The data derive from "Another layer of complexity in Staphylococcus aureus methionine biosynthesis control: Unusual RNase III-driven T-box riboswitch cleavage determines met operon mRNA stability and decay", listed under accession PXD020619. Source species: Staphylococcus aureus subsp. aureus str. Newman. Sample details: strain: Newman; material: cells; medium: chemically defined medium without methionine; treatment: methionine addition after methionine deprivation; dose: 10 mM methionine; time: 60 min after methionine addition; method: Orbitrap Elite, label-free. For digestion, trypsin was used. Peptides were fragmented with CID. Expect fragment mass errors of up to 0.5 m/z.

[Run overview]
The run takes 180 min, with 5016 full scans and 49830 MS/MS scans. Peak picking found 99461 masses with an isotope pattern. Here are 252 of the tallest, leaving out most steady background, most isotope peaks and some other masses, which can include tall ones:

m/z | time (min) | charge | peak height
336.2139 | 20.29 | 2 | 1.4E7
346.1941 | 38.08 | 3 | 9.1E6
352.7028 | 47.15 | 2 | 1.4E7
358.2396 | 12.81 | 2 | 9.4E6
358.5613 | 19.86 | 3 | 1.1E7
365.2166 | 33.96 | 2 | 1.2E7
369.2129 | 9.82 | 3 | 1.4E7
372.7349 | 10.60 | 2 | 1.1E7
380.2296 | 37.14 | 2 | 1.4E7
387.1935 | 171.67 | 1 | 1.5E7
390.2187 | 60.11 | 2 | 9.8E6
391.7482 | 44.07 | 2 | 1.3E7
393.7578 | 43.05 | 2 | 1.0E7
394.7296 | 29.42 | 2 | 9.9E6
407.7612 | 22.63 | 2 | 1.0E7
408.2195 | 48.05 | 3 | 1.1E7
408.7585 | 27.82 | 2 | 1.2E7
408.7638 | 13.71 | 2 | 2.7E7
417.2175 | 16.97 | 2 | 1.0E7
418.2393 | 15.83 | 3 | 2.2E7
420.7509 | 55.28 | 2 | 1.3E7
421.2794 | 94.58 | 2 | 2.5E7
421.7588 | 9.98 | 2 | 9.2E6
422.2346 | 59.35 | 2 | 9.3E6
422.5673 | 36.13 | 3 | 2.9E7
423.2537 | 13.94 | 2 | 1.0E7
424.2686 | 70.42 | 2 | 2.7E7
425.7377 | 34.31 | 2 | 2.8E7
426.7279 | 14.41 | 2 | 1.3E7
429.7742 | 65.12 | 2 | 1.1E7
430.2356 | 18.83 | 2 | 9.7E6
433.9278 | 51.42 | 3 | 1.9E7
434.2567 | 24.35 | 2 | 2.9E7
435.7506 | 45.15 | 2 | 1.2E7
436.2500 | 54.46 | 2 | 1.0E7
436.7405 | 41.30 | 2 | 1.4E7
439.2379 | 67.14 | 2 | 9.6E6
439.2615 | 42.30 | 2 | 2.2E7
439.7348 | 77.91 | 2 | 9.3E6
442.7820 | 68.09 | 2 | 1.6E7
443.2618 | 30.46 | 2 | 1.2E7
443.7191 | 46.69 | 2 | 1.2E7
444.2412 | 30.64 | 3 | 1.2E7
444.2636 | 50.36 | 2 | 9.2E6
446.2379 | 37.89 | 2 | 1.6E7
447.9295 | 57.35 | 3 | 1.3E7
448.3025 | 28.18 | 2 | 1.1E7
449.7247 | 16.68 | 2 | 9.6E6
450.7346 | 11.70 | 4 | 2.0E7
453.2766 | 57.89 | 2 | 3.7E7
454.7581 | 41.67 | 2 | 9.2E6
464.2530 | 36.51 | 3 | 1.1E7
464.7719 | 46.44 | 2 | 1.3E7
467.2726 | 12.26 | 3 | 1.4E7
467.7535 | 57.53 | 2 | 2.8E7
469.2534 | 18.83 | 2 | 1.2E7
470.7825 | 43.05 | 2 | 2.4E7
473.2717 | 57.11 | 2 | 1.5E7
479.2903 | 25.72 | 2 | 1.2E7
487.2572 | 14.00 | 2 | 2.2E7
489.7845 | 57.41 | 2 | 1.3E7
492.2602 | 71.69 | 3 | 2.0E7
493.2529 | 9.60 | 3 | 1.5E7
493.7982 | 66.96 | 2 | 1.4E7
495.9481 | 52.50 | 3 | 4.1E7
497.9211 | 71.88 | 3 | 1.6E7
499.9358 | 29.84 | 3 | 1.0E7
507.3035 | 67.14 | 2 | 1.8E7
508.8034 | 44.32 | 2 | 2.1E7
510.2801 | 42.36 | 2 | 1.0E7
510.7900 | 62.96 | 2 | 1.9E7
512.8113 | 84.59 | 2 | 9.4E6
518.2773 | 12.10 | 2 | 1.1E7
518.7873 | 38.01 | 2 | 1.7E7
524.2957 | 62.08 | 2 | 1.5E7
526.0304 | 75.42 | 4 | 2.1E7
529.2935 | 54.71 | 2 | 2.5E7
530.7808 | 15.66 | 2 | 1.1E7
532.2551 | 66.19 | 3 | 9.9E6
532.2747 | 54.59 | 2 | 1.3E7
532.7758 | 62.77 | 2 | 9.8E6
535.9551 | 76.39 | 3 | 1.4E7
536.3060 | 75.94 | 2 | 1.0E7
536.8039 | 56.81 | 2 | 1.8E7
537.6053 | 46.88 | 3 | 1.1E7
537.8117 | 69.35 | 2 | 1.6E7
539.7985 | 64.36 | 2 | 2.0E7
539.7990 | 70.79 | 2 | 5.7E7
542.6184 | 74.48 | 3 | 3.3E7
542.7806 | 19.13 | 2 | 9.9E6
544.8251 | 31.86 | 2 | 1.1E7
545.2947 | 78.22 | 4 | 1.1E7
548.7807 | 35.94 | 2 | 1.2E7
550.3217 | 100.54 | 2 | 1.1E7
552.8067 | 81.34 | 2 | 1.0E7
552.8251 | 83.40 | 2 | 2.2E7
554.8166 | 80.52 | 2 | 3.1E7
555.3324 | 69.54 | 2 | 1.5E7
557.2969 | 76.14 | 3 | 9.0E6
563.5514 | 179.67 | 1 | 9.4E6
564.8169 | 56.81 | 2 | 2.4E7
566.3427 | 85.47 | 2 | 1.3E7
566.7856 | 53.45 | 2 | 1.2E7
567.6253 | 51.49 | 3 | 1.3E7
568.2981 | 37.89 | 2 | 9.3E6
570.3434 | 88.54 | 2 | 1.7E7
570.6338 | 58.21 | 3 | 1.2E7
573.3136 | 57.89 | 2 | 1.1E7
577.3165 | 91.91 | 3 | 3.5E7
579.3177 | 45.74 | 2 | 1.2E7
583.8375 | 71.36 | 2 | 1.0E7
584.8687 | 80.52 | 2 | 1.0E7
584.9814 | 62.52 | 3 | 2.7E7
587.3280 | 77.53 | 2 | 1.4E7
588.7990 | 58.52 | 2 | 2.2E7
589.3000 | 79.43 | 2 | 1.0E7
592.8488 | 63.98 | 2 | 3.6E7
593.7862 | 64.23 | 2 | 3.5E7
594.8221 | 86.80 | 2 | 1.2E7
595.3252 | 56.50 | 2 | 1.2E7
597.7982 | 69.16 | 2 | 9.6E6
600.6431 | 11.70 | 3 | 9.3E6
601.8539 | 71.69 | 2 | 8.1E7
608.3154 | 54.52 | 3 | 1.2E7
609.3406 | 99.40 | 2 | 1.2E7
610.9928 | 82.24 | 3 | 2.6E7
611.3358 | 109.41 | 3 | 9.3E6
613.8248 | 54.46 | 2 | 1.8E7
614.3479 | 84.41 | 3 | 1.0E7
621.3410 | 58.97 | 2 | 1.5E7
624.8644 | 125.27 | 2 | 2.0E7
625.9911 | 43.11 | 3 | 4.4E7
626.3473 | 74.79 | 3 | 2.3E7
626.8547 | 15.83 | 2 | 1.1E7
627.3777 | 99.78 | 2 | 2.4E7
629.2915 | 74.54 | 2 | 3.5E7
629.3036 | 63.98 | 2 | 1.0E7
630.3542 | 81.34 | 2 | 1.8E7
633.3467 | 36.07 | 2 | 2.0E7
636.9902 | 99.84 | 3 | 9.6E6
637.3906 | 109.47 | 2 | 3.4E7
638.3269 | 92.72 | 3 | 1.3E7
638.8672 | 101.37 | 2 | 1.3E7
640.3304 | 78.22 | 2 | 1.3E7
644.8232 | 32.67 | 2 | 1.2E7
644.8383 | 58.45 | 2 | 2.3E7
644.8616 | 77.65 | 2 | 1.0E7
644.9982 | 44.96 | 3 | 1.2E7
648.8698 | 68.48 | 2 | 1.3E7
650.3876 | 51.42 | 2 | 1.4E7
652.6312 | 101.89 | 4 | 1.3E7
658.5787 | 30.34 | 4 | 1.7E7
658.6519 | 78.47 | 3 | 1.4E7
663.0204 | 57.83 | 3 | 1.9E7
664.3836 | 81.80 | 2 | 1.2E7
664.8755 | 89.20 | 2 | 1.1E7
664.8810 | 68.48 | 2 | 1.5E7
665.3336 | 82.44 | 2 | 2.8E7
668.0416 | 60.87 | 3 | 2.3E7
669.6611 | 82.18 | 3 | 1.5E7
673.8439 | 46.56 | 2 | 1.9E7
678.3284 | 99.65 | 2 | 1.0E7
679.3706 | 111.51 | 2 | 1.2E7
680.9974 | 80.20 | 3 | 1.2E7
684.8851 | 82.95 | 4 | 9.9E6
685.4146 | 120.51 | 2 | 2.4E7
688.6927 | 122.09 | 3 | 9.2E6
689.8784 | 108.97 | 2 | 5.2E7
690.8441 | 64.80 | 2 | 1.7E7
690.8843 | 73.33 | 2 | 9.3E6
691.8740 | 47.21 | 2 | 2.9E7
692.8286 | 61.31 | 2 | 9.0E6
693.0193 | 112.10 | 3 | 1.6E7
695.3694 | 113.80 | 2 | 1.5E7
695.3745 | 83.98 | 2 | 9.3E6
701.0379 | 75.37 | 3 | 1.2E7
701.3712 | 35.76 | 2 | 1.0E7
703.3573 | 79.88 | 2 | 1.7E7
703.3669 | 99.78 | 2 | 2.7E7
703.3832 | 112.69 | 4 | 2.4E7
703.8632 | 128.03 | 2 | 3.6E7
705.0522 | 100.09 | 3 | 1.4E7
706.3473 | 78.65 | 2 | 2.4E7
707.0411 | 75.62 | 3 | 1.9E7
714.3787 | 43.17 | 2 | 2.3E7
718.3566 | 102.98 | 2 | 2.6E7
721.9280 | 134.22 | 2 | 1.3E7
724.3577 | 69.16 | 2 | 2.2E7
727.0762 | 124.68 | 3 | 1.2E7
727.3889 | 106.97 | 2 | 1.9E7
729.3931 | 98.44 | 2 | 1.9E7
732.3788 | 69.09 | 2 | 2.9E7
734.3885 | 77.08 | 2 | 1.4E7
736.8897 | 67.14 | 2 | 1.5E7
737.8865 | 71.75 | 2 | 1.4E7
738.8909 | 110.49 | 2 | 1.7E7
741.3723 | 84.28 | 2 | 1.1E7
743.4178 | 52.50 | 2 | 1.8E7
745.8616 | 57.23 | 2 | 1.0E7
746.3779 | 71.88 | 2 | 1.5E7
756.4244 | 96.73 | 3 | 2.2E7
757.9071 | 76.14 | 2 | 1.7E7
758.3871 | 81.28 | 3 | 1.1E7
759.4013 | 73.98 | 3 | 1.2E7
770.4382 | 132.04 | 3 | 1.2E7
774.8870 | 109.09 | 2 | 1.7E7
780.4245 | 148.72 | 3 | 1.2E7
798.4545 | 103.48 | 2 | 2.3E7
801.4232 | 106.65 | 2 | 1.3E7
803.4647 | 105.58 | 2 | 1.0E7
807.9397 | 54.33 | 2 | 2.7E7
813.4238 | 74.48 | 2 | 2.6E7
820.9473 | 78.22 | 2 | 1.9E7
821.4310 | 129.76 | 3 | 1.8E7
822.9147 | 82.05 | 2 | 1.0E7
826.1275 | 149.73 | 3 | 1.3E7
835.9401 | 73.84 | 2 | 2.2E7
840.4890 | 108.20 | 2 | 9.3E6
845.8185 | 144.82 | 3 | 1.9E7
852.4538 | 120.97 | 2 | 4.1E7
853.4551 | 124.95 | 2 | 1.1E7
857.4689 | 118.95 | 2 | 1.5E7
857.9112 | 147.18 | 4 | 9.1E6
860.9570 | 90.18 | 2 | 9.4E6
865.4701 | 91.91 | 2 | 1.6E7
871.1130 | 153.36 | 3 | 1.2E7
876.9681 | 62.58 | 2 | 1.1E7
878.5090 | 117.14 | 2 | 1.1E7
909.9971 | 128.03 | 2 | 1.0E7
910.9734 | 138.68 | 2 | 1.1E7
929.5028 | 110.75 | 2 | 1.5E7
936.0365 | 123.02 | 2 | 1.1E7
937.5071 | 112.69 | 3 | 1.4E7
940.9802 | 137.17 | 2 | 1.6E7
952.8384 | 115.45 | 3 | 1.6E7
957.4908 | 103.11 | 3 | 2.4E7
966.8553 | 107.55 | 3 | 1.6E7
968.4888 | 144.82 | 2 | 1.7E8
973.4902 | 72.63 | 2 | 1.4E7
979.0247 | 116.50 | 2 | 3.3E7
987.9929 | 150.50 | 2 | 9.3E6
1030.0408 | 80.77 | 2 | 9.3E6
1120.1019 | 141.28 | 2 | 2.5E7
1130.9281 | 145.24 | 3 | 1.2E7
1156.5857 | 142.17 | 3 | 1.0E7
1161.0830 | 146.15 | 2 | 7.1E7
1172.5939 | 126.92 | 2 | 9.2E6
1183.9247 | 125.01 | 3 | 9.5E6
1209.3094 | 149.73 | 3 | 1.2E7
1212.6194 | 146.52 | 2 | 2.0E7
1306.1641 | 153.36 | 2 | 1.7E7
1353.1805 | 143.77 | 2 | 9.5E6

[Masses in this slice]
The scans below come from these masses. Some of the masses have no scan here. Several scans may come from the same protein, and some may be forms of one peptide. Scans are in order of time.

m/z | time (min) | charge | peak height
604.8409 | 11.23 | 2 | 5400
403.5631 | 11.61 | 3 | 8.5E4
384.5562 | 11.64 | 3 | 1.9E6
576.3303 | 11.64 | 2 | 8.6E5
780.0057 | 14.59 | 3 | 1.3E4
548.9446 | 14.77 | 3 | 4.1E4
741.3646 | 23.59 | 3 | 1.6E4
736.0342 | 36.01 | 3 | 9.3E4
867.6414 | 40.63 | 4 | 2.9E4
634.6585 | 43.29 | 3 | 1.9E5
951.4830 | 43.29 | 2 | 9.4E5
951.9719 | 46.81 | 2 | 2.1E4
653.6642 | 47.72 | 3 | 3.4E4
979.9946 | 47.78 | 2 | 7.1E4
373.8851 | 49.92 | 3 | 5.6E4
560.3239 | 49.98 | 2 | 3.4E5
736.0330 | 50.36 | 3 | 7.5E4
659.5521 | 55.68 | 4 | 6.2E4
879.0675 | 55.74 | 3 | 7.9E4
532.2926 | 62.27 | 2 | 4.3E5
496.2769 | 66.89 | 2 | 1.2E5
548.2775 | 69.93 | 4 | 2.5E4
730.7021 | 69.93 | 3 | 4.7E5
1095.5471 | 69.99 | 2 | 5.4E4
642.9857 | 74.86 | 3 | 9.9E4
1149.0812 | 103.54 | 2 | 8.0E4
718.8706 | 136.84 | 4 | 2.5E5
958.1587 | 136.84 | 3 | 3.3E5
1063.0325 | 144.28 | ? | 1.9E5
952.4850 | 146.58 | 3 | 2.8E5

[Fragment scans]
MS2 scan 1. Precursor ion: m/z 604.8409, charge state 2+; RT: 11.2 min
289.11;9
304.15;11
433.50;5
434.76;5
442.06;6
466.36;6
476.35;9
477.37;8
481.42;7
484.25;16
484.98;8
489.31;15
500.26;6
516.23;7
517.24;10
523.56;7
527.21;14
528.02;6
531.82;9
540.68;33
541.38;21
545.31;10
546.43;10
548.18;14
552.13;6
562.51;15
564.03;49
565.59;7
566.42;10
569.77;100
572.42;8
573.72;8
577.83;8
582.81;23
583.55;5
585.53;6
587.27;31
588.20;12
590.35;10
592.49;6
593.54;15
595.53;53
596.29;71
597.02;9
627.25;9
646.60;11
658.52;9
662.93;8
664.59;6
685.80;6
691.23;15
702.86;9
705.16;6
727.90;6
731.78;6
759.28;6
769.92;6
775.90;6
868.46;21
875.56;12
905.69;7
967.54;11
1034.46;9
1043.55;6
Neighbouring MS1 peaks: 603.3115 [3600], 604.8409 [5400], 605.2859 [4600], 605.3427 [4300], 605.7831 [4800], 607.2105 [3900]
What it could be:
- KIVQH(cam)LEER (0.75)
Peak annotations:
  304.15 y2
  434.76 y6++
  484.25 y7++
  540.68 y8++
  596.29 precursor-H2O++
  868.46 y6
  905.69 b7
  967.54 y7
  1034.46 b8

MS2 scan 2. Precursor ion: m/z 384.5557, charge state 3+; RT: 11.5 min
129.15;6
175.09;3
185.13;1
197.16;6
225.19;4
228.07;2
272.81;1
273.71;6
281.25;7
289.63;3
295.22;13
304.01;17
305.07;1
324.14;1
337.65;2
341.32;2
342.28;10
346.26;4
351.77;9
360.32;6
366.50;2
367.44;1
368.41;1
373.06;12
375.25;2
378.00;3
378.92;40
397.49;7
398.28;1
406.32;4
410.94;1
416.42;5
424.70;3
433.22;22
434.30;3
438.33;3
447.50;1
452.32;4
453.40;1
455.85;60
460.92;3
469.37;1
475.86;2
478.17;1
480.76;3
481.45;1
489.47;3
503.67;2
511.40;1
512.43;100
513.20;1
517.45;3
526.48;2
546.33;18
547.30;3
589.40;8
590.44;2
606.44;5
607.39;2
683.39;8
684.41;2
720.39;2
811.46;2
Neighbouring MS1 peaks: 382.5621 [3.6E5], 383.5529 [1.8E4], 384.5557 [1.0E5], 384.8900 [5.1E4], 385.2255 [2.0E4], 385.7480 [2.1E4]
What it could be:
- KIVQHLEER (0.99)
Peak annotations:
  175.09 y1
  225.19 b2-NH3
  273.71 y4++
  304.01 b5++
  342.28 y5++
  360.32 b6++
  378.92 precursor-H2O+++
  406.32 y6++
  424.70 b7++
  433.22 y3
  434.30 y3 isotope
  452.32 b4-NH3
  453.40 b4-NH3 isotope
  455.85 y7++
  469.37 b4
  489.47 b8++
  512.43 y8++
  546.33 y4
  547.30 y4 isotope
  589.40 b5-NH3
  590.44 b5-NH3 isotope
  606.44 b5
  607.39 b5 isotope
  683.39 y5
  684.41 y5 isotope
  811.46 y6

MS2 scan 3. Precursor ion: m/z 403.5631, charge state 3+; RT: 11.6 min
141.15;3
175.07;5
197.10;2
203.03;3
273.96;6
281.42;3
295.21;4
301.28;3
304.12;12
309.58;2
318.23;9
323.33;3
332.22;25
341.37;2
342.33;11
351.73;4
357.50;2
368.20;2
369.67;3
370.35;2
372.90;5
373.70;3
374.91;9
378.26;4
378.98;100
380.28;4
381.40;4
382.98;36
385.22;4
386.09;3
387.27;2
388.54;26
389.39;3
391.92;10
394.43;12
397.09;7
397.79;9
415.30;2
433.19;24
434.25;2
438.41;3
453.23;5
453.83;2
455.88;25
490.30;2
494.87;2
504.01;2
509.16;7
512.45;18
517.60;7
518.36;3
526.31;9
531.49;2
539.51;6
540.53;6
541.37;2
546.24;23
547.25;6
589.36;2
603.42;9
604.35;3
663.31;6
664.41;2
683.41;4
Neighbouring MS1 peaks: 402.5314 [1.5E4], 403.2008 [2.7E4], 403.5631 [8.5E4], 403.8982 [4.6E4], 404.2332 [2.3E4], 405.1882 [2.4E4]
Relative to scan 2, the neutral mass is about 57.02 Da heavier. Recurring here: scan 2's y1, y3, y4, y5++, y7++ and y8++. Moved by the same mass, divided by the ion's charge: scan 2's b4 to 526.31, b5 to 663.31, b5++ to 332.22, b6++ to 388.54, b7++ to 453.23.
What it could be:
- (cam)-KIVQHLEER (0.70)
- K(cam)IVQHLEER (0.05)
The peaks do not settle the modification site.
Peak annotations under the best match:
  175.07 y1
  304.12 y2
  332.22 b5++
  342.33 y5++
  388.54 b6++
  433.19 y3
  434.25 y3 isotope
  453.23 b7++
  455.88 y7++
  512.45 y8++
  526.31 b4
  546.24 y4
  547.25 y4 isotope
  663.31 b5
  664.41 b5 isotope

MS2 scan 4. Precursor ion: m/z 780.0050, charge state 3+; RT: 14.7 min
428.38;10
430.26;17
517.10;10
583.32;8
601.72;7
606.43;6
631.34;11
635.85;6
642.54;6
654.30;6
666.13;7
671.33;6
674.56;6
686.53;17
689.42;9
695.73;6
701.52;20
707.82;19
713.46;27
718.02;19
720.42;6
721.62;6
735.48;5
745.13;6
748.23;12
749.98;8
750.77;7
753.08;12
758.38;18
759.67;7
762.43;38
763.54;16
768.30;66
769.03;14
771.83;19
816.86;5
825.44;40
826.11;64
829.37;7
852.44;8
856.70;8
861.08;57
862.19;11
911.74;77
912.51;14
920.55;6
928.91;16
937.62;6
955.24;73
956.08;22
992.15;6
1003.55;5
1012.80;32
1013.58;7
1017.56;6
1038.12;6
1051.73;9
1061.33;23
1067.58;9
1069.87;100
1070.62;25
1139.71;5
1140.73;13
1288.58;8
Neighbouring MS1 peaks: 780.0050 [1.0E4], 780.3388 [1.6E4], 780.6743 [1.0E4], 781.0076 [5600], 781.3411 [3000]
What it could be:
- AENDSTASQSEM(ox)SEPKPQEEK (0.99)
Peak annotations:
  428.38 y7++
  430.26 b4
  517.10 b5
  671.33 b7-H2O
  674.56 y11++
  689.42 b7
  713.46 y19+++
  718.02 y12++
  748.23 a8
  758.38 y6
  825.44 y14++
  861.08 y15++
  911.74 y16++
  955.24 y17++
  1012.80 y18++
  1069.87 y19++

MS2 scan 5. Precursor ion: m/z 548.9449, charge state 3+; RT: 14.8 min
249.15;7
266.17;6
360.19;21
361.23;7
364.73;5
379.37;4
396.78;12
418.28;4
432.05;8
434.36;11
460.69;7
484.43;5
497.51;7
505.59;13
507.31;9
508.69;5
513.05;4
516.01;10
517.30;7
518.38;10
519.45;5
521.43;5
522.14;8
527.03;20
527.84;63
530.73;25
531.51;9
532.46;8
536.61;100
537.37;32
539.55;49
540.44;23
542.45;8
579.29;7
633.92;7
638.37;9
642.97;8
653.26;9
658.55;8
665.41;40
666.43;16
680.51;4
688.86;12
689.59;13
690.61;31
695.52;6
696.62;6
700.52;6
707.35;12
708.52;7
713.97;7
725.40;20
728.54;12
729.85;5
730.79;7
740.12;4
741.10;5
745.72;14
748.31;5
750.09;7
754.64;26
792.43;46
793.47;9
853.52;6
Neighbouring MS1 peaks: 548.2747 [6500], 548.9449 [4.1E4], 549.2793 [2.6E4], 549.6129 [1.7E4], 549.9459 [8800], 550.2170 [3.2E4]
What it could be:
- HQLQMSKPSM(ox)SAGVK (0.99)
Peak annotations:
  249.15 b2-NH3
  266.17 b2
  379.37 b3
  396.78 y8++
  507.31 b4
  633.92 y12++
  638.37 b5
  690.61 y13++
  700.52 b13++
  707.35 b6-H2O
  725.40 b6
  750.09 b14++
  754.64 y14++
  792.43 y8
  793.47 y8 isotope
  853.52 b7

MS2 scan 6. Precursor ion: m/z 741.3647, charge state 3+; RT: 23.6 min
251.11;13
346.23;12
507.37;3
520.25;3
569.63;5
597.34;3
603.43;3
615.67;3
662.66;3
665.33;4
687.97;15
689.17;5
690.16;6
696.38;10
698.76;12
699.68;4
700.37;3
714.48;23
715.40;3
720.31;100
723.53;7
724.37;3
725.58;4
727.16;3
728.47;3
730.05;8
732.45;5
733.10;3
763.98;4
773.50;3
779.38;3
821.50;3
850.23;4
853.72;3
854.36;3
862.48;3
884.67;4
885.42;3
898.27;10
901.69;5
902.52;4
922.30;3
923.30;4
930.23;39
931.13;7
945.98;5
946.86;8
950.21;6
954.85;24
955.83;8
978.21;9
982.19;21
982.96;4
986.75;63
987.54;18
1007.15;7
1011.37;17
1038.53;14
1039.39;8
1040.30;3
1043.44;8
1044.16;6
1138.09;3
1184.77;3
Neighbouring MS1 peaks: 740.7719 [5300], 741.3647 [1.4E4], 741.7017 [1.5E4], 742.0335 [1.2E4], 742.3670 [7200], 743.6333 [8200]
What it could be:
- HLLGQM(ox)M(ox)NQVHQQQQELK (0.99)
Peak annotations:
  251.11 b2
  346.23 b3-H2O
  696.38 b6
  725.58 b12++
  763.98 y12++
  773.50 y6
  930.23 y15++
  982.19 b16++
  986.75 y16++
  1038.53 y8 or b17++
  1043.44 y17++

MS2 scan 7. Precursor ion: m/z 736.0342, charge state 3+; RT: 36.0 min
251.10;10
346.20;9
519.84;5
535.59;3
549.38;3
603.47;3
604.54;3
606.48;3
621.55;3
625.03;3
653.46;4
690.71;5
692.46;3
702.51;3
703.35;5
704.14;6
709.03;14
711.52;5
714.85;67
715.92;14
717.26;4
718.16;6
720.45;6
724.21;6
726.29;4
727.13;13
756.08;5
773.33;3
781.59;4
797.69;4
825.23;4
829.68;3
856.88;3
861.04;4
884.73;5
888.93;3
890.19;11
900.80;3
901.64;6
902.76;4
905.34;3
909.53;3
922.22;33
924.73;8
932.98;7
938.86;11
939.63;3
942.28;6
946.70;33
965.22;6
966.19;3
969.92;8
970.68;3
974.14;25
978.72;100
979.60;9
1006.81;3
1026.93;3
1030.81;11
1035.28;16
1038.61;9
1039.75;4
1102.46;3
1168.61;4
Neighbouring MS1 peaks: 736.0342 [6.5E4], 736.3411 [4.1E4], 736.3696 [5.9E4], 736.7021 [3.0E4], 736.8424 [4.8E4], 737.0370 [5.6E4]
Relative to scan 6, the neutral mass is about 15.99 Da lighter. Recurring here: scan 6's b2 and y6. Shifted by that mass, divided by the ion's charge: scan 6's b16++ to 974.14, y12++ to 756.08, y15++ to 922.22, y16++ to 978.72, y17++ to 1035.28.
What it could be:
- HLLGQM(ox)MNQVHQQQQELK (0.65)
- HLLGQMM(ox)NQVHQQQQELK (0.30)
The peaks do not settle the modification site.
Peak annotations under the best match:
  251.10 b2
  346.20 b3-H2O
  549.38 b5
  653.46 b11++
  756.08 y12++
  773.33 y6
  781.59 b13++
  909.53 b15++
  922.22 y15++
  974.14 b16++
  978.72 y16++
  1030.81 b17++
  1035.28 y17++
  1038.61 y8
  1039.75 y8 isotope
  1168.61 b10

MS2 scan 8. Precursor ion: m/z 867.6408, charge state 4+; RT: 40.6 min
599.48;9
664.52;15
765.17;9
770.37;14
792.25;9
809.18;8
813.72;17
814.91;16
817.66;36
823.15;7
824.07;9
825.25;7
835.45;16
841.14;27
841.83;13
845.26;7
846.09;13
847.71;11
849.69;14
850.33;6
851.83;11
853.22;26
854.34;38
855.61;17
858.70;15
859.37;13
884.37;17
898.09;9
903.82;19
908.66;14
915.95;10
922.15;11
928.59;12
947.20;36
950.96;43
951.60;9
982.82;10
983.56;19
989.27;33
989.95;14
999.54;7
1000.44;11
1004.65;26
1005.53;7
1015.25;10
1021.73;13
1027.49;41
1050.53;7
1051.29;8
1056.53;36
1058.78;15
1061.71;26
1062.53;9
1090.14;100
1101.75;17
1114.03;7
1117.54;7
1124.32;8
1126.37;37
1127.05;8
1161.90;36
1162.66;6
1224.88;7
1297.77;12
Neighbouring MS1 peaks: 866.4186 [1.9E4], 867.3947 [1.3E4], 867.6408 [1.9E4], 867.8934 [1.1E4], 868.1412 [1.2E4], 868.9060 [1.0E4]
What it could be:
- QATSNDSLEAKAENDSTASQSEMSEPKPQEEK at M+1 (0.60)
- QATSNDSLEAKAEN(deam)DSTASQSEMSEPKPQEEK (0.20)
- QATSNDSLEAKAENDSTASQ(deam)SEMSEPKPQEEK (0.10)
A deamidated peptide is hard to tell from a heavier isotope of the unmodified one.
Peak annotations under the best match:
  817.66 y22+++ or y14++
  855.61 y7
  947.20 y17++
  950.96 y26+++
  989.27 y27+++
  999.54 b10-H2O
  1000.44 b10-NH3
  1004.65 y18++
  1027.49 y28+++
  1056.53 y29+++
  1061.71 y19++
  1090.14 y30+++
  1126.37 y20++
  1161.90 y21++

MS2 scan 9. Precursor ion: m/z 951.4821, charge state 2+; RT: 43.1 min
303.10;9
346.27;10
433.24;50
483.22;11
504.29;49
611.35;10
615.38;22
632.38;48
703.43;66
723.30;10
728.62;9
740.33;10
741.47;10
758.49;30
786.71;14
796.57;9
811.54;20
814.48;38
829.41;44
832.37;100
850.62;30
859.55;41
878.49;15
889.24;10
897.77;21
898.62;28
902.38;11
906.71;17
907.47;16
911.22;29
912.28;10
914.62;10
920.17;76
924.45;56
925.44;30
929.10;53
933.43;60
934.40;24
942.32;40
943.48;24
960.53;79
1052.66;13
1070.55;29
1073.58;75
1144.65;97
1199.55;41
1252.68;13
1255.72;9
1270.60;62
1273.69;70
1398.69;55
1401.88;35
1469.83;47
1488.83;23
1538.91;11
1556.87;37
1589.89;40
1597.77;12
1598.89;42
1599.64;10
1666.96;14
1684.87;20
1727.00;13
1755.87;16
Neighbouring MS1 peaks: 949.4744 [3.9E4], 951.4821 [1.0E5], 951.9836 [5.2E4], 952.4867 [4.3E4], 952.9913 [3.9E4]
What it could be:
- AIQTSQEAIQEAQASQAK (0.99)
Peak annotations:
  346.27 y3
  433.24 y4
  483.22 b5-H2O
  504.29 y5
  611.35 b6-H2O
  615.38 y6-NH3
  632.38 y6
  703.43 y7
  740.33 b7-H2O
  758.49 b7
  811.54 b8-H2O
  814.48 y8-H2O
  829.41 b8
  832.37 y8
  850.62 y16-H2O++
  859.55 y16++
  942.32 precursor-H2O++
  960.53 y9
  1052.66 b10-H2O
  1070.55 b10
  1073.58 y10
  1144.65 y11
  1199.55 b11
  1252.68 b12-H2O
  1255.72 y12-H2O
  1270.60 b12
  1273.69 y12
  1398.69 b13
  1401.88 y13
  1469.83 b14
  1488.83 y14
  1556.87 b15
  1589.89 y15
  1684.87 b16
  1755.87 b17

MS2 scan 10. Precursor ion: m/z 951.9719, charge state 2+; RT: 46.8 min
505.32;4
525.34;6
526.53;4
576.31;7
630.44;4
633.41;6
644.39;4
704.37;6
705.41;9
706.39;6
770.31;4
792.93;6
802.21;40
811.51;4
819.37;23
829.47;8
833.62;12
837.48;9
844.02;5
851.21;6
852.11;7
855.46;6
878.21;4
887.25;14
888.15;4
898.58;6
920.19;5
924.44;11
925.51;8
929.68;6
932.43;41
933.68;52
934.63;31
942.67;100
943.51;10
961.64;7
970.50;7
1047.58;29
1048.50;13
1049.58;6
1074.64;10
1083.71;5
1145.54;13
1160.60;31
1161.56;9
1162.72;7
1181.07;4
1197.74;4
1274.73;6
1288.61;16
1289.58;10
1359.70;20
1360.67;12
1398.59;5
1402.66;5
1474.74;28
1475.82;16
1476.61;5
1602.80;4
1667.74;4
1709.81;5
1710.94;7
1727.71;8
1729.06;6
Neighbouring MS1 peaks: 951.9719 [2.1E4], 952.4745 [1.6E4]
What it could be:
- AIQTSQEAIQEAQASQ(deam)AK (0.85)
Peak annotations:
  505.32 y5
  633.41 y6
  704.37 y7
  811.51 b8-H2O
  829.47 b8
  833.62 y8
  924.44 b9-H2O
  942.67 b9
  943.51 b9 isotope
  961.64 y9
  1074.64 y10
  1145.54 y11
  1274.73 y12
  1398.59 b13
  1402.66 y13
  1667.74 b16-H2O

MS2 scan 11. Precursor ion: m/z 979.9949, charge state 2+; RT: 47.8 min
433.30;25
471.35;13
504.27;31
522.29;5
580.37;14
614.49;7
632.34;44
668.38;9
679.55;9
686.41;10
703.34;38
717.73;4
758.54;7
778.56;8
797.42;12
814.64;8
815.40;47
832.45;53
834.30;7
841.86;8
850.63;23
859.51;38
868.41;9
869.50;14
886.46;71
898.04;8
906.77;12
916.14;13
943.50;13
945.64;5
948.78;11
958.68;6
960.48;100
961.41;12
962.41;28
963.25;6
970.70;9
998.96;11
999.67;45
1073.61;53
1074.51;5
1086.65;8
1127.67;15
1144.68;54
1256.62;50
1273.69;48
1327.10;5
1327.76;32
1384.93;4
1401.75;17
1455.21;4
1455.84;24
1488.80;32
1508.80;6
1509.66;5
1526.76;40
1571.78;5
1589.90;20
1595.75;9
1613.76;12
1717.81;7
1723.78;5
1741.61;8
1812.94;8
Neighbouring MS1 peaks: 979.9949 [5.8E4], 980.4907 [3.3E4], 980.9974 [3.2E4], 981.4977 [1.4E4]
Against scan 9, the neutral mass is about 57.03 Da heavier. Recurring here: scan 9's y9, y10, y11, y12, y13, y14, y15 and y16++. Moved by the same mass: that scan's b7 to 815.40, b8 to 886.46, b10 to 1127.67, b11 to 1256.62, b12 to 1327.76.
What it could be:
- (cam)-AIQTSQEAIQEAQASQAK (0.85)
Peak annotations:
  433.30 y4
  471.35 b4
  504.27 y5
  614.49 y6-H2O
  632.34 y6
  668.38 b6-H2O
  686.41 b6
  703.34 y7
  797.42 b7-H2O
  815.40 b7
  832.45 y8
  850.63 y16-H2O++
  859.51 y16++
  868.41 b8-H2O
  869.50 b8-NH3
  886.46 b8
  916.14 y17++
  943.50 y9-NH3
  960.48 y9
  961.41 y9 isotope
  999.67 b9
  1073.61 y10
  1074.51 y10 isotope
  1127.67 b10
  1144.68 y11
  1256.62 b11
  1273.69 y12
  1327.76 b12
  1401.75 y13
  1455.84 b13
  1488.80 y14
  1508.80 b14-H2O
  1509.66 b14-H2O isotope
  1526.76 b14
  1571.78 y15-H2O
  1589.90 y15
  1595.75 b15-H2O
  1613.76 b15
  1717.81 y16
  1723.78 b16-H2O

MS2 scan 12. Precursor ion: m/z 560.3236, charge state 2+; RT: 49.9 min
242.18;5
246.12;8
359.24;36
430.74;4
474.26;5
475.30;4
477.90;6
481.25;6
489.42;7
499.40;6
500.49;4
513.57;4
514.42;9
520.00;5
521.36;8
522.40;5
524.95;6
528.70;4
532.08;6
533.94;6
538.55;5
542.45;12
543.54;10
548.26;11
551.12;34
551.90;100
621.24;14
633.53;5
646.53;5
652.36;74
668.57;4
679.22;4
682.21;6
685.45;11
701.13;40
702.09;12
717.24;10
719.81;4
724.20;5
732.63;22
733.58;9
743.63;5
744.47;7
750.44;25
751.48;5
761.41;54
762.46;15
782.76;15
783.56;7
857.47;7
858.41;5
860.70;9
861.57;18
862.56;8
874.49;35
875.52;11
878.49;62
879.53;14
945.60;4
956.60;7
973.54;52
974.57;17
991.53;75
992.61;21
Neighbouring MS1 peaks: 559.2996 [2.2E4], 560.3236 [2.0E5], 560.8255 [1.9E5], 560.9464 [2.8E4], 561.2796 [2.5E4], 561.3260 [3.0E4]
What it could be:
- KLQEFDIVK (0.99)
Peak annotations:
  242.18 b2
  246.12 y2
  359.24 y3
  474.26 y4
  481.25 b4-H2O
  499.40 b4
  551.12 precursor-H2O++
  621.24 y5
  750.44 y6
  751.48 y6 isotope
  761.41 b6
  762.46 b6 isotope
  857.47 b7-NH3
  858.41 b7-NH3 isotope
  874.49 b7
  875.52 b7 isotope
  878.49 y7
  879.53 y7 isotope
  945.60 a8
  956.60 b8-NH3
  973.54 b8
  991.53 y8
  992.61 y8 isotope

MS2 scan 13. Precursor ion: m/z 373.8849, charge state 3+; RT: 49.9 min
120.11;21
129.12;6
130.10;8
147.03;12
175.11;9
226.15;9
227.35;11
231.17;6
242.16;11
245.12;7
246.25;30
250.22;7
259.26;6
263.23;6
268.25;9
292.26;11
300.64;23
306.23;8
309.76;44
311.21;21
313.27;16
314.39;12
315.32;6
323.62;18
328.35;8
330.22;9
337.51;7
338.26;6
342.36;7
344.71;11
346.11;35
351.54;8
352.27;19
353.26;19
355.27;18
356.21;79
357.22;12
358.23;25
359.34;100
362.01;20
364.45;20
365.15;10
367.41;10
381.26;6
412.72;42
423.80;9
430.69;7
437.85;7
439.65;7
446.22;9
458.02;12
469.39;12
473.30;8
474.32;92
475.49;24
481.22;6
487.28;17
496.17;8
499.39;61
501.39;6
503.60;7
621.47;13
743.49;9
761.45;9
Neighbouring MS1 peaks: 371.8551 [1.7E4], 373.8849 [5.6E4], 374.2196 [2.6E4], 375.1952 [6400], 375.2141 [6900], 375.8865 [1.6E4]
Same neutral mass as scan 12, at another charge and at about the same time. Shared peaks include scan 12's b2, b4, b6, y2, y3, y4 and y5.
What it could be:
- KLQEFDIVK (0.99)
Peak annotations:
  120.11 imm. F
  129.12 y1-H2O
  130.10 y1-NH3
  147.03 y1
  242.16 b2
  246.25 y2
  250.22 b4++
  311.21 y5++
  352.27 b3-H2O
  359.34 y3
  381.26 b6++
  437.85 b7++
  474.32 y4
  475.49 y4 isotope
  487.28 b8++ or y8-H2O++
  499.39 b4
  621.47 y5
  761.45 b6

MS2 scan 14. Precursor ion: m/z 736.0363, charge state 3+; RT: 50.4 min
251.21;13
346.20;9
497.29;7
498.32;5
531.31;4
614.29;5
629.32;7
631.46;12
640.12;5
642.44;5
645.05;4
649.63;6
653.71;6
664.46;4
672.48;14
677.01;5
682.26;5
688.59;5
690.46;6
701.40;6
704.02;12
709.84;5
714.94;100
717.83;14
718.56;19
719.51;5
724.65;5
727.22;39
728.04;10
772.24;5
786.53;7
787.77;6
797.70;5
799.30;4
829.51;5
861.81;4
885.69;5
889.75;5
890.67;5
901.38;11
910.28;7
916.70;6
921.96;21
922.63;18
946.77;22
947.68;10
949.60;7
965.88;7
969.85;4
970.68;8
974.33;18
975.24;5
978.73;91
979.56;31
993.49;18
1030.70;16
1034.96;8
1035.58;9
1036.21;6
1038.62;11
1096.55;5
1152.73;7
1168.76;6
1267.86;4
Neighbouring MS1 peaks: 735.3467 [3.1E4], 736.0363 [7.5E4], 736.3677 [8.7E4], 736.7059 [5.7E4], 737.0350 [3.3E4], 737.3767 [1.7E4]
Relative to scan 6, the neutral mass is about 15.99 Da lighter. The peaks in common include scan 6's b2. Shifted by that mass, divided by the ion's charge: scan 6's b12++ to 717.83, b16++ to 974.33, y15++ to 921.96, y16++ to 978.73, y17++ to 1034.96.
What it could be:
- HLLGQMM(ox)NQVHQQQQELK (0.55)
- HLLGQM(ox)MNQVHQQQQELK (0.40)
The peaks do not settle the modification site.
Peak annotations under the best match:
  251.21 b2
  346.20 b3-H2O
  531.31 b5-H2O
  717.83 b12++
  829.51 y13++
  901.38 y7
  921.96 y15++
  974.33 b16++
  978.73 y16++
  1030.70 b17++
  1034.96 y17++
  1038.62 y8
  1168.76 b10

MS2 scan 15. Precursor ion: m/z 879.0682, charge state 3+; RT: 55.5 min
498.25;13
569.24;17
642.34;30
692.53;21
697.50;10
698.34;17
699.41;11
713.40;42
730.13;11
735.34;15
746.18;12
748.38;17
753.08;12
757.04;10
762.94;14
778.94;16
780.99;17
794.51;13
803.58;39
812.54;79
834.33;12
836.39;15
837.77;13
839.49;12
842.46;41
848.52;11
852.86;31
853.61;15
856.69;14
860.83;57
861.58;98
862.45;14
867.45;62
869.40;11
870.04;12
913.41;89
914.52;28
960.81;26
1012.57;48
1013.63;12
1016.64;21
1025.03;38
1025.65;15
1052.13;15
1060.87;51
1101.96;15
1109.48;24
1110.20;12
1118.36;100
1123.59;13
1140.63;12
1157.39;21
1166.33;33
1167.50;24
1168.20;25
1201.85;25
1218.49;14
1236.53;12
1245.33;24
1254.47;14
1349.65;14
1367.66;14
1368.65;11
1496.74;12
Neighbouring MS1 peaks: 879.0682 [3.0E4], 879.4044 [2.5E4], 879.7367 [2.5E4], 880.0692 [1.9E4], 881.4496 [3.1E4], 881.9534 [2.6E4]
What it could be:
- EATVDAEAQHDAEQQVAEAHAEASK (0.99)
Peak annotations:
  498.25 b5-H2O
  569.24 b6-H2O
  642.34 y6
  698.34 b7-H2O
  713.40 y7
  748.38 b14++
  803.58 b15-H2O++
  812.54 b15++
  836.39 y24+++
  842.46 y8
  852.86 b16-H2O++
  860.83 y16++
  913.41 y9
  914.52 y9 isotope
  960.81 y18++
  1012.57 y10
  1013.63 y10 isotope
  1025.03 y19++
  1060.87 y20++
  1101.96 b21++
  1118.36 y21++
  1123.59 y11-NH3
  1140.63 y11
  1166.33 b22++
  1201.85 b23++
  1245.33 b24++ or y24-NH3++
  1367.66 b13
  1368.65 b13 isotope

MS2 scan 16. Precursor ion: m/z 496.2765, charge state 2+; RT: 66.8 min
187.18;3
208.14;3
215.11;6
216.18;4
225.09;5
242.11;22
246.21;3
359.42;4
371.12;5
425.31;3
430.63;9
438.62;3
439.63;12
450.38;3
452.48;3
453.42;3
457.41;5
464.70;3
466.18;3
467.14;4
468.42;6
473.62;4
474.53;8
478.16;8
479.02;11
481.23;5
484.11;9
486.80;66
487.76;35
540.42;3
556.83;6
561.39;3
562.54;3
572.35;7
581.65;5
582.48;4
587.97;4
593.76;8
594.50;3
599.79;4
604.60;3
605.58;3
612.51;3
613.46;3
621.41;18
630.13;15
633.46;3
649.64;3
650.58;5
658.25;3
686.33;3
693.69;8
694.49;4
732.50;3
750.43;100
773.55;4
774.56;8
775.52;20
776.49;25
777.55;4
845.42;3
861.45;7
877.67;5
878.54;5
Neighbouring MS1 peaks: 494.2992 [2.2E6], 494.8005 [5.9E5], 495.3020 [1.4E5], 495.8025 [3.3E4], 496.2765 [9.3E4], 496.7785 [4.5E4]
Relative to scan 12, the neutral mass is about 128.09 Da lighter. The peaks in common include that scan's y2, y3, y5, y6 and y7. Moved by the same mass: that scan's b6 to 633.46 (b5 here), b8 to 845.42 (b7 here).
What it could be:
- LQEFDIVK (0.99)
Peak annotations:
  225.09 b2-NH3
  242.11 b2
  246.21 y2
  359.42 y3
  439.63 y7++
  486.80 precursor-H2O++
  621.41 y5
  633.46 b5
  732.50 y6-H2O
  750.43 y6
  845.42 b7
  861.45 y7-NH3
  878.54 y7

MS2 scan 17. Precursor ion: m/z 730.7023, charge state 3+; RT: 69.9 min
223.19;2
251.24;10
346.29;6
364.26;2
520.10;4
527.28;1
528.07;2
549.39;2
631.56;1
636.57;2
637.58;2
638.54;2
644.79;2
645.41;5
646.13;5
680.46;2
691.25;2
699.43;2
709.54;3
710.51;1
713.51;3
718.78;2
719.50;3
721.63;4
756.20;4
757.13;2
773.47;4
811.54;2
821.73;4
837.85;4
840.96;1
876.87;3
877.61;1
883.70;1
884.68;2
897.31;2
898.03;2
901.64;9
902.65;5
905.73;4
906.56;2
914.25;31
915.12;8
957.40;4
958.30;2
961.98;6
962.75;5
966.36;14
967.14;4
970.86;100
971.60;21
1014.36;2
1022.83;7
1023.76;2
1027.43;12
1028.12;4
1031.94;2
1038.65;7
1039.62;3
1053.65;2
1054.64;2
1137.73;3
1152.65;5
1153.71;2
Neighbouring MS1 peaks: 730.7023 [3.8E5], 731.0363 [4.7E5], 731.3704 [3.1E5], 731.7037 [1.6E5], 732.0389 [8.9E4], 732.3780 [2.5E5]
Against scan 6, the neutral mass is about 31.99 Da lighter. Recurring here: that scan's b2. Moved by the same mass, divided by the ion's charge: that scan's b12++ to 709.54, b16++ to 966.36, y15++ to 914.25, y16++ to 970.86, y17++ to 1027.43.
What it could be:
- HLLGQMMNQVHQQQQELK (0.99)
Peak annotations:
  251.24 b2
  346.29 b3-H2O
  680.46 b6
  709.54 b12++
  756.20 y12++
  901.64 y7 or b15++
  914.25 y15++
  966.36 b16++
  970.86 y16++
  1027.43 y17++
  1038.65 y8
  1039.62 y8 isotope
  1137.73 y9
  1152.65 b10
  1153.71 b10 isotope

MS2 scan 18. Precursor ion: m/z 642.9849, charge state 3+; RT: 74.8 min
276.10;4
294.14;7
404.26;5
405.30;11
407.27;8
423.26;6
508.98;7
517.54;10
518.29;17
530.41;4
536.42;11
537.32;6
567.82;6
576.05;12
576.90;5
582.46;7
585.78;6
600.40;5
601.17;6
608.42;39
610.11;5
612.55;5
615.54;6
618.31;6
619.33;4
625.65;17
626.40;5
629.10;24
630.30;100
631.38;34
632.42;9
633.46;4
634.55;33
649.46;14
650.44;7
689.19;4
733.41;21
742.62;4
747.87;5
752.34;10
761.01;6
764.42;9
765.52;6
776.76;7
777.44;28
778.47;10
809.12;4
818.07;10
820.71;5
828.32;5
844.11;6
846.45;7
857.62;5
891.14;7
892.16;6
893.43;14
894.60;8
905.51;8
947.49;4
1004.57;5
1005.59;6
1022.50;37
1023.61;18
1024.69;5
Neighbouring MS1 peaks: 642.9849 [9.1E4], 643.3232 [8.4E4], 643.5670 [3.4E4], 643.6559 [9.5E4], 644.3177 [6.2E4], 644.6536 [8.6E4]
What it could be:
- GREATDFKEEDIELFK (0.99)
Peak annotations:
  294.14 y2
  407.27 y3
  517.54 b9++
  536.42 y4
  576.05 y9++
  582.46 b10++
  630.30 b6
  631.38 b6 isotope
  649.46 y5
  650.44 y5 isotope
  752.34 b13-NH3++ or b13-H2O++
  761.01 b13++
  764.42 y6
  777.44 b7
  778.47 b7 isotope
  857.62 y14++
  893.43 y7
  894.60 y7 isotope
  905.51 b8
  1022.50 y8
  1023.61 y8 isotope

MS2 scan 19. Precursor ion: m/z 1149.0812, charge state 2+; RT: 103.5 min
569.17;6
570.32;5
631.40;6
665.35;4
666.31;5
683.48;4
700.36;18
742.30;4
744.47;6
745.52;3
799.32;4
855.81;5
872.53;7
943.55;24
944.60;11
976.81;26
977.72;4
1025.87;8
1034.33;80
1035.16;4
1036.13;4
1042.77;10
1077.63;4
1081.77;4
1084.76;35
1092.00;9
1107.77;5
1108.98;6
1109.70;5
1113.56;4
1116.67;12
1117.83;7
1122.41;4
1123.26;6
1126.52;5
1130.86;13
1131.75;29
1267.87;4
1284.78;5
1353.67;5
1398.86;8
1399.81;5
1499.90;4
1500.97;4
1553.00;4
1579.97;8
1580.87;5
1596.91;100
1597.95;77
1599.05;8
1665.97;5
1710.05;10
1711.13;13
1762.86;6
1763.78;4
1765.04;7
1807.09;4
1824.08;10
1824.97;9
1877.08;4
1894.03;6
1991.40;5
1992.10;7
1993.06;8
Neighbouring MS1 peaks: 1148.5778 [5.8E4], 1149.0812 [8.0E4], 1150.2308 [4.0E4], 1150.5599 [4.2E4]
What it could be:
- NDDKNLPTNQNVAQLVEDLR at M+1 (0.99)
Peak annotations:
  631.40 y5
  683.48 b6-NH3
  700.36 b6
  744.47 y6
  745.52 y6 isotope
  872.53 y7
  943.55 y8
  944.60 y8 isotope
  976.81 y17++
  1034.33 y18++
  1042.77 y9
  1092.00 y19++
  1284.78 y11
  1353.67 b12
  1398.86 y12
  1399.81 y12 isotope
  1499.90 y13
  1500.97 y13 isotope
  1579.97 y14-NH3
  1580.87 y14-NH3 isotope
  1596.91 y14
  1597.95 y14 isotope
  1665.97 b15
  1710.05 y15
  1711.13 y15 isotope
  1765.04 b16
  1807.09 y16-NH3
  1824.08 y16
  1824.97 y16 isotope
  1877.08 b17-NH3
  1894.03 b17
  1992.10 b18-NH3
  1993.06 b18-NH3 isotope

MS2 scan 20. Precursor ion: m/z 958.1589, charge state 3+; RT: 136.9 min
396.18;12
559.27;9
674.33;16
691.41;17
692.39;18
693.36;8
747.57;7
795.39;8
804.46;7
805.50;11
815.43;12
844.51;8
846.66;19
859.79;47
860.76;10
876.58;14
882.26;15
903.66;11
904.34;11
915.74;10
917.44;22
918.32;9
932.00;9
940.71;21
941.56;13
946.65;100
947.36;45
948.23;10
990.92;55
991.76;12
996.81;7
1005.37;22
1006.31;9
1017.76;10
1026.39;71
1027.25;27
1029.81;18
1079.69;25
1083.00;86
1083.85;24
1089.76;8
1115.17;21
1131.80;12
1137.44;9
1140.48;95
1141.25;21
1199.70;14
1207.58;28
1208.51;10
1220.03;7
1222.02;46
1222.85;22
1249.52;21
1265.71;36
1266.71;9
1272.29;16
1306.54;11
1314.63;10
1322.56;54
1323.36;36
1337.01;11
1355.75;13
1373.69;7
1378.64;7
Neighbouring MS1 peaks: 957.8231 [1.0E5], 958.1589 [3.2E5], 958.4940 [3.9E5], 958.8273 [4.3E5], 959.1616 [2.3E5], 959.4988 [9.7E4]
What it could be:
- QTNSYDLAFDELEKEKDFLQVIVK (0.99)
Peak annotations:
  795.39 y13++
  804.46 b7-H2O
  846.66 y7
  859.79 y14++
  915.74 y23+++
  917.44 y15++
  947.36 b16-H2O++
  990.92 y16++
  1026.39 y17++
  1083.00 y18++
  1089.76 y9
  1137.44 b10-H2O
  1140.48 y19++
  1222.02 y20++
  1314.63 b22++
  1322.56 y22++

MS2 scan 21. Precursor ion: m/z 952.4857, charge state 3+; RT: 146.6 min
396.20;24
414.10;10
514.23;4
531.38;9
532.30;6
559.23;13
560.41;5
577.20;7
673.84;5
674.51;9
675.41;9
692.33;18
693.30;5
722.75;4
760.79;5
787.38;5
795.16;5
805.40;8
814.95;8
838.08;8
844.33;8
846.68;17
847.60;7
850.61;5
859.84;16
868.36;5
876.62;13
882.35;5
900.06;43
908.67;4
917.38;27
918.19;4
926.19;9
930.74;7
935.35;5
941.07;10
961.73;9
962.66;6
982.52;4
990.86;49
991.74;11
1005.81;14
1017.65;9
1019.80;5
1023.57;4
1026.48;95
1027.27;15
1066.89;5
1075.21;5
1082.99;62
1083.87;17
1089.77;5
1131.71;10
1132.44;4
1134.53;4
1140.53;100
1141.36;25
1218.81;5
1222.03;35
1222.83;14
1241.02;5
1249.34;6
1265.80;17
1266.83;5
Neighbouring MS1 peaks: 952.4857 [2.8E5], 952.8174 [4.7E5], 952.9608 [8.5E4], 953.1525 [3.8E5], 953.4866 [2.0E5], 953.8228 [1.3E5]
Compared with scan 20, the neutral mass is about 17.02 Da lighter. Recurring here: that scan's y13++, y14++, y15++, y16++, y17++, y18++, y19++ and y20++.
What it could be:
- (pyro)-QTNSYDLAFDELEKEKDFLQVIVK (0.99)
Peak annotations:
  396.20 b4-H2O
  414.10 b4
  559.23 b5-H2O
  560.41 b5-H2O isotope
  577.20 b5
  675.41 b6-NH3
  692.33 b6
  693.30 b6 isotope
  787.38 b7-H2O
  795.16 y13++
  805.40 b7
  814.95 y20+++
  846.68 y7
  847.60 y7 isotope
  859.84 y14++
  876.62 b8
  917.38 y15++
  961.73 y8
  962.66 y8 isotope
  990.86 y16++
  1005.81 b17++
  1023.57 b9
  1026.48 y17++
  1082.99 y18++
  1089.77 y9
  1140.53 y19++
  1218.81 y10
  1222.03 y20++
  1249.34 b21++

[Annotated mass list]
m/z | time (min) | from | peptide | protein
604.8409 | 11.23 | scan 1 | KIVQH(cam)LEER (uncertain) | SAV0385, if the peptide is right
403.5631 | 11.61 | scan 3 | (cam)-KIVQHLEER (uncertain) | SAV0385, if the peptide is right
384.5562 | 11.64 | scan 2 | KIVQHLEER | SAV0385
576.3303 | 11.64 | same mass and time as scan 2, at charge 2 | KIVQHLEER | SAV0385
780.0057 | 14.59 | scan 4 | AENDSTASQSEM(ox)SEPKPQEEK | SAV0385
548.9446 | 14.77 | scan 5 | HQLQMSKPSM(ox)SAGVK | HTH-type transcriptional regulator (A0A0H3KAS2)
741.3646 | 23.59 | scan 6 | HLLGQM(ox)M(ox)NQVHQQQQELK | SAV0385
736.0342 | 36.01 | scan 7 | HLLGQM(ox)MNQVHQQQQELK (site uncertain) | SAV0385
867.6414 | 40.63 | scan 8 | QATSNDSLEAKAENDSTASQSEMSEPKPQEEK at M+1 (uncertain) | SAV0385
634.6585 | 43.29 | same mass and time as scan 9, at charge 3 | AIQTSQEAIQEAQASQAK | SAV0385
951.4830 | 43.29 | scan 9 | AIQTSQEAIQEAQASQAK | SAV0385
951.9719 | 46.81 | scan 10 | AIQTSQEAIQEAQASQ(deam)AK | SAV0385
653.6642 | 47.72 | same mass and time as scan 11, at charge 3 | (cam)-AIQTSQEAIQEAQASQAK | SAV0385
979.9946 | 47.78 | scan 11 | (cam)-AIQTSQEAIQEAQASQAK | SAV0385
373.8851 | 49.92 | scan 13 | KLQEFDIVK | HTH-type transcriptional regulator (A0A0H3KAS2)
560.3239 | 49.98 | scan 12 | KLQEFDIVK | HTH-type transcriptional regulator (A0A0H3KAS2)
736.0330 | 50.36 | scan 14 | HLLGQMM(ox)NQVHQQQQELK (site uncertain) | SAV0385
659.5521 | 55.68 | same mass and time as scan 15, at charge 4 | EATVDAEAQHDAEQQVAEAHAEASK | a variant or close relative of SAV0385
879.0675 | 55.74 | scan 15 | EATVDAEAQHDAEQQVAEAHAEASK | a variant or close relative of SAV0385
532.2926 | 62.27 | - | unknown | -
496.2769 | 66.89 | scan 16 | LQEFDIVK | HTH-type transcriptional regulator (A0A0H3KAS2)
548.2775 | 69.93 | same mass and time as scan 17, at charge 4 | HLLGQMMNQVHQQQQELK | SAV0385
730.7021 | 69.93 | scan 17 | HLLGQMMNQVHQQQQELK | SAV0385
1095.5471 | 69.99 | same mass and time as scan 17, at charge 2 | HLLGQMMNQVHQQQQELK | SAV0385
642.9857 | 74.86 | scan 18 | GREATDFKEEDIELFK | SAV0385
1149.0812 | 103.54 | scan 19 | NDDKNLPTNQNVAQLVEDLR at M+1 | SAV0385
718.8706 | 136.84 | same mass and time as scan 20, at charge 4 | QTNSYDLAFDELEKEKDFLQVIVK | SAV0385
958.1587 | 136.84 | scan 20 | QTNSYDLAFDELEKEKDFLQVIVK | SAV0385
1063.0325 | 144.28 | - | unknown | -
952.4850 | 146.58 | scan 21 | (pyro)-QTNSYDLAFDELEKEKDFLQVIVK | SAV0385

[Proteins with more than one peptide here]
- Scans 2, 4, 6, 7, 8, 9, 10, 11, 14, 15, 17, 18, 19, 20 and 21: 9 peptides of Uncharacterized protein SAV0385 (SAV0385, P60854) or of its close relatives. Scans 1 and 3 may belong here too.
- Scans 5, 12, 13 and 16: 3 peptides of HTH-type transcriptional regulator (NWMN_2511, A0A0H3KAS2). These scans cover residues 55-78 of its 187 residues.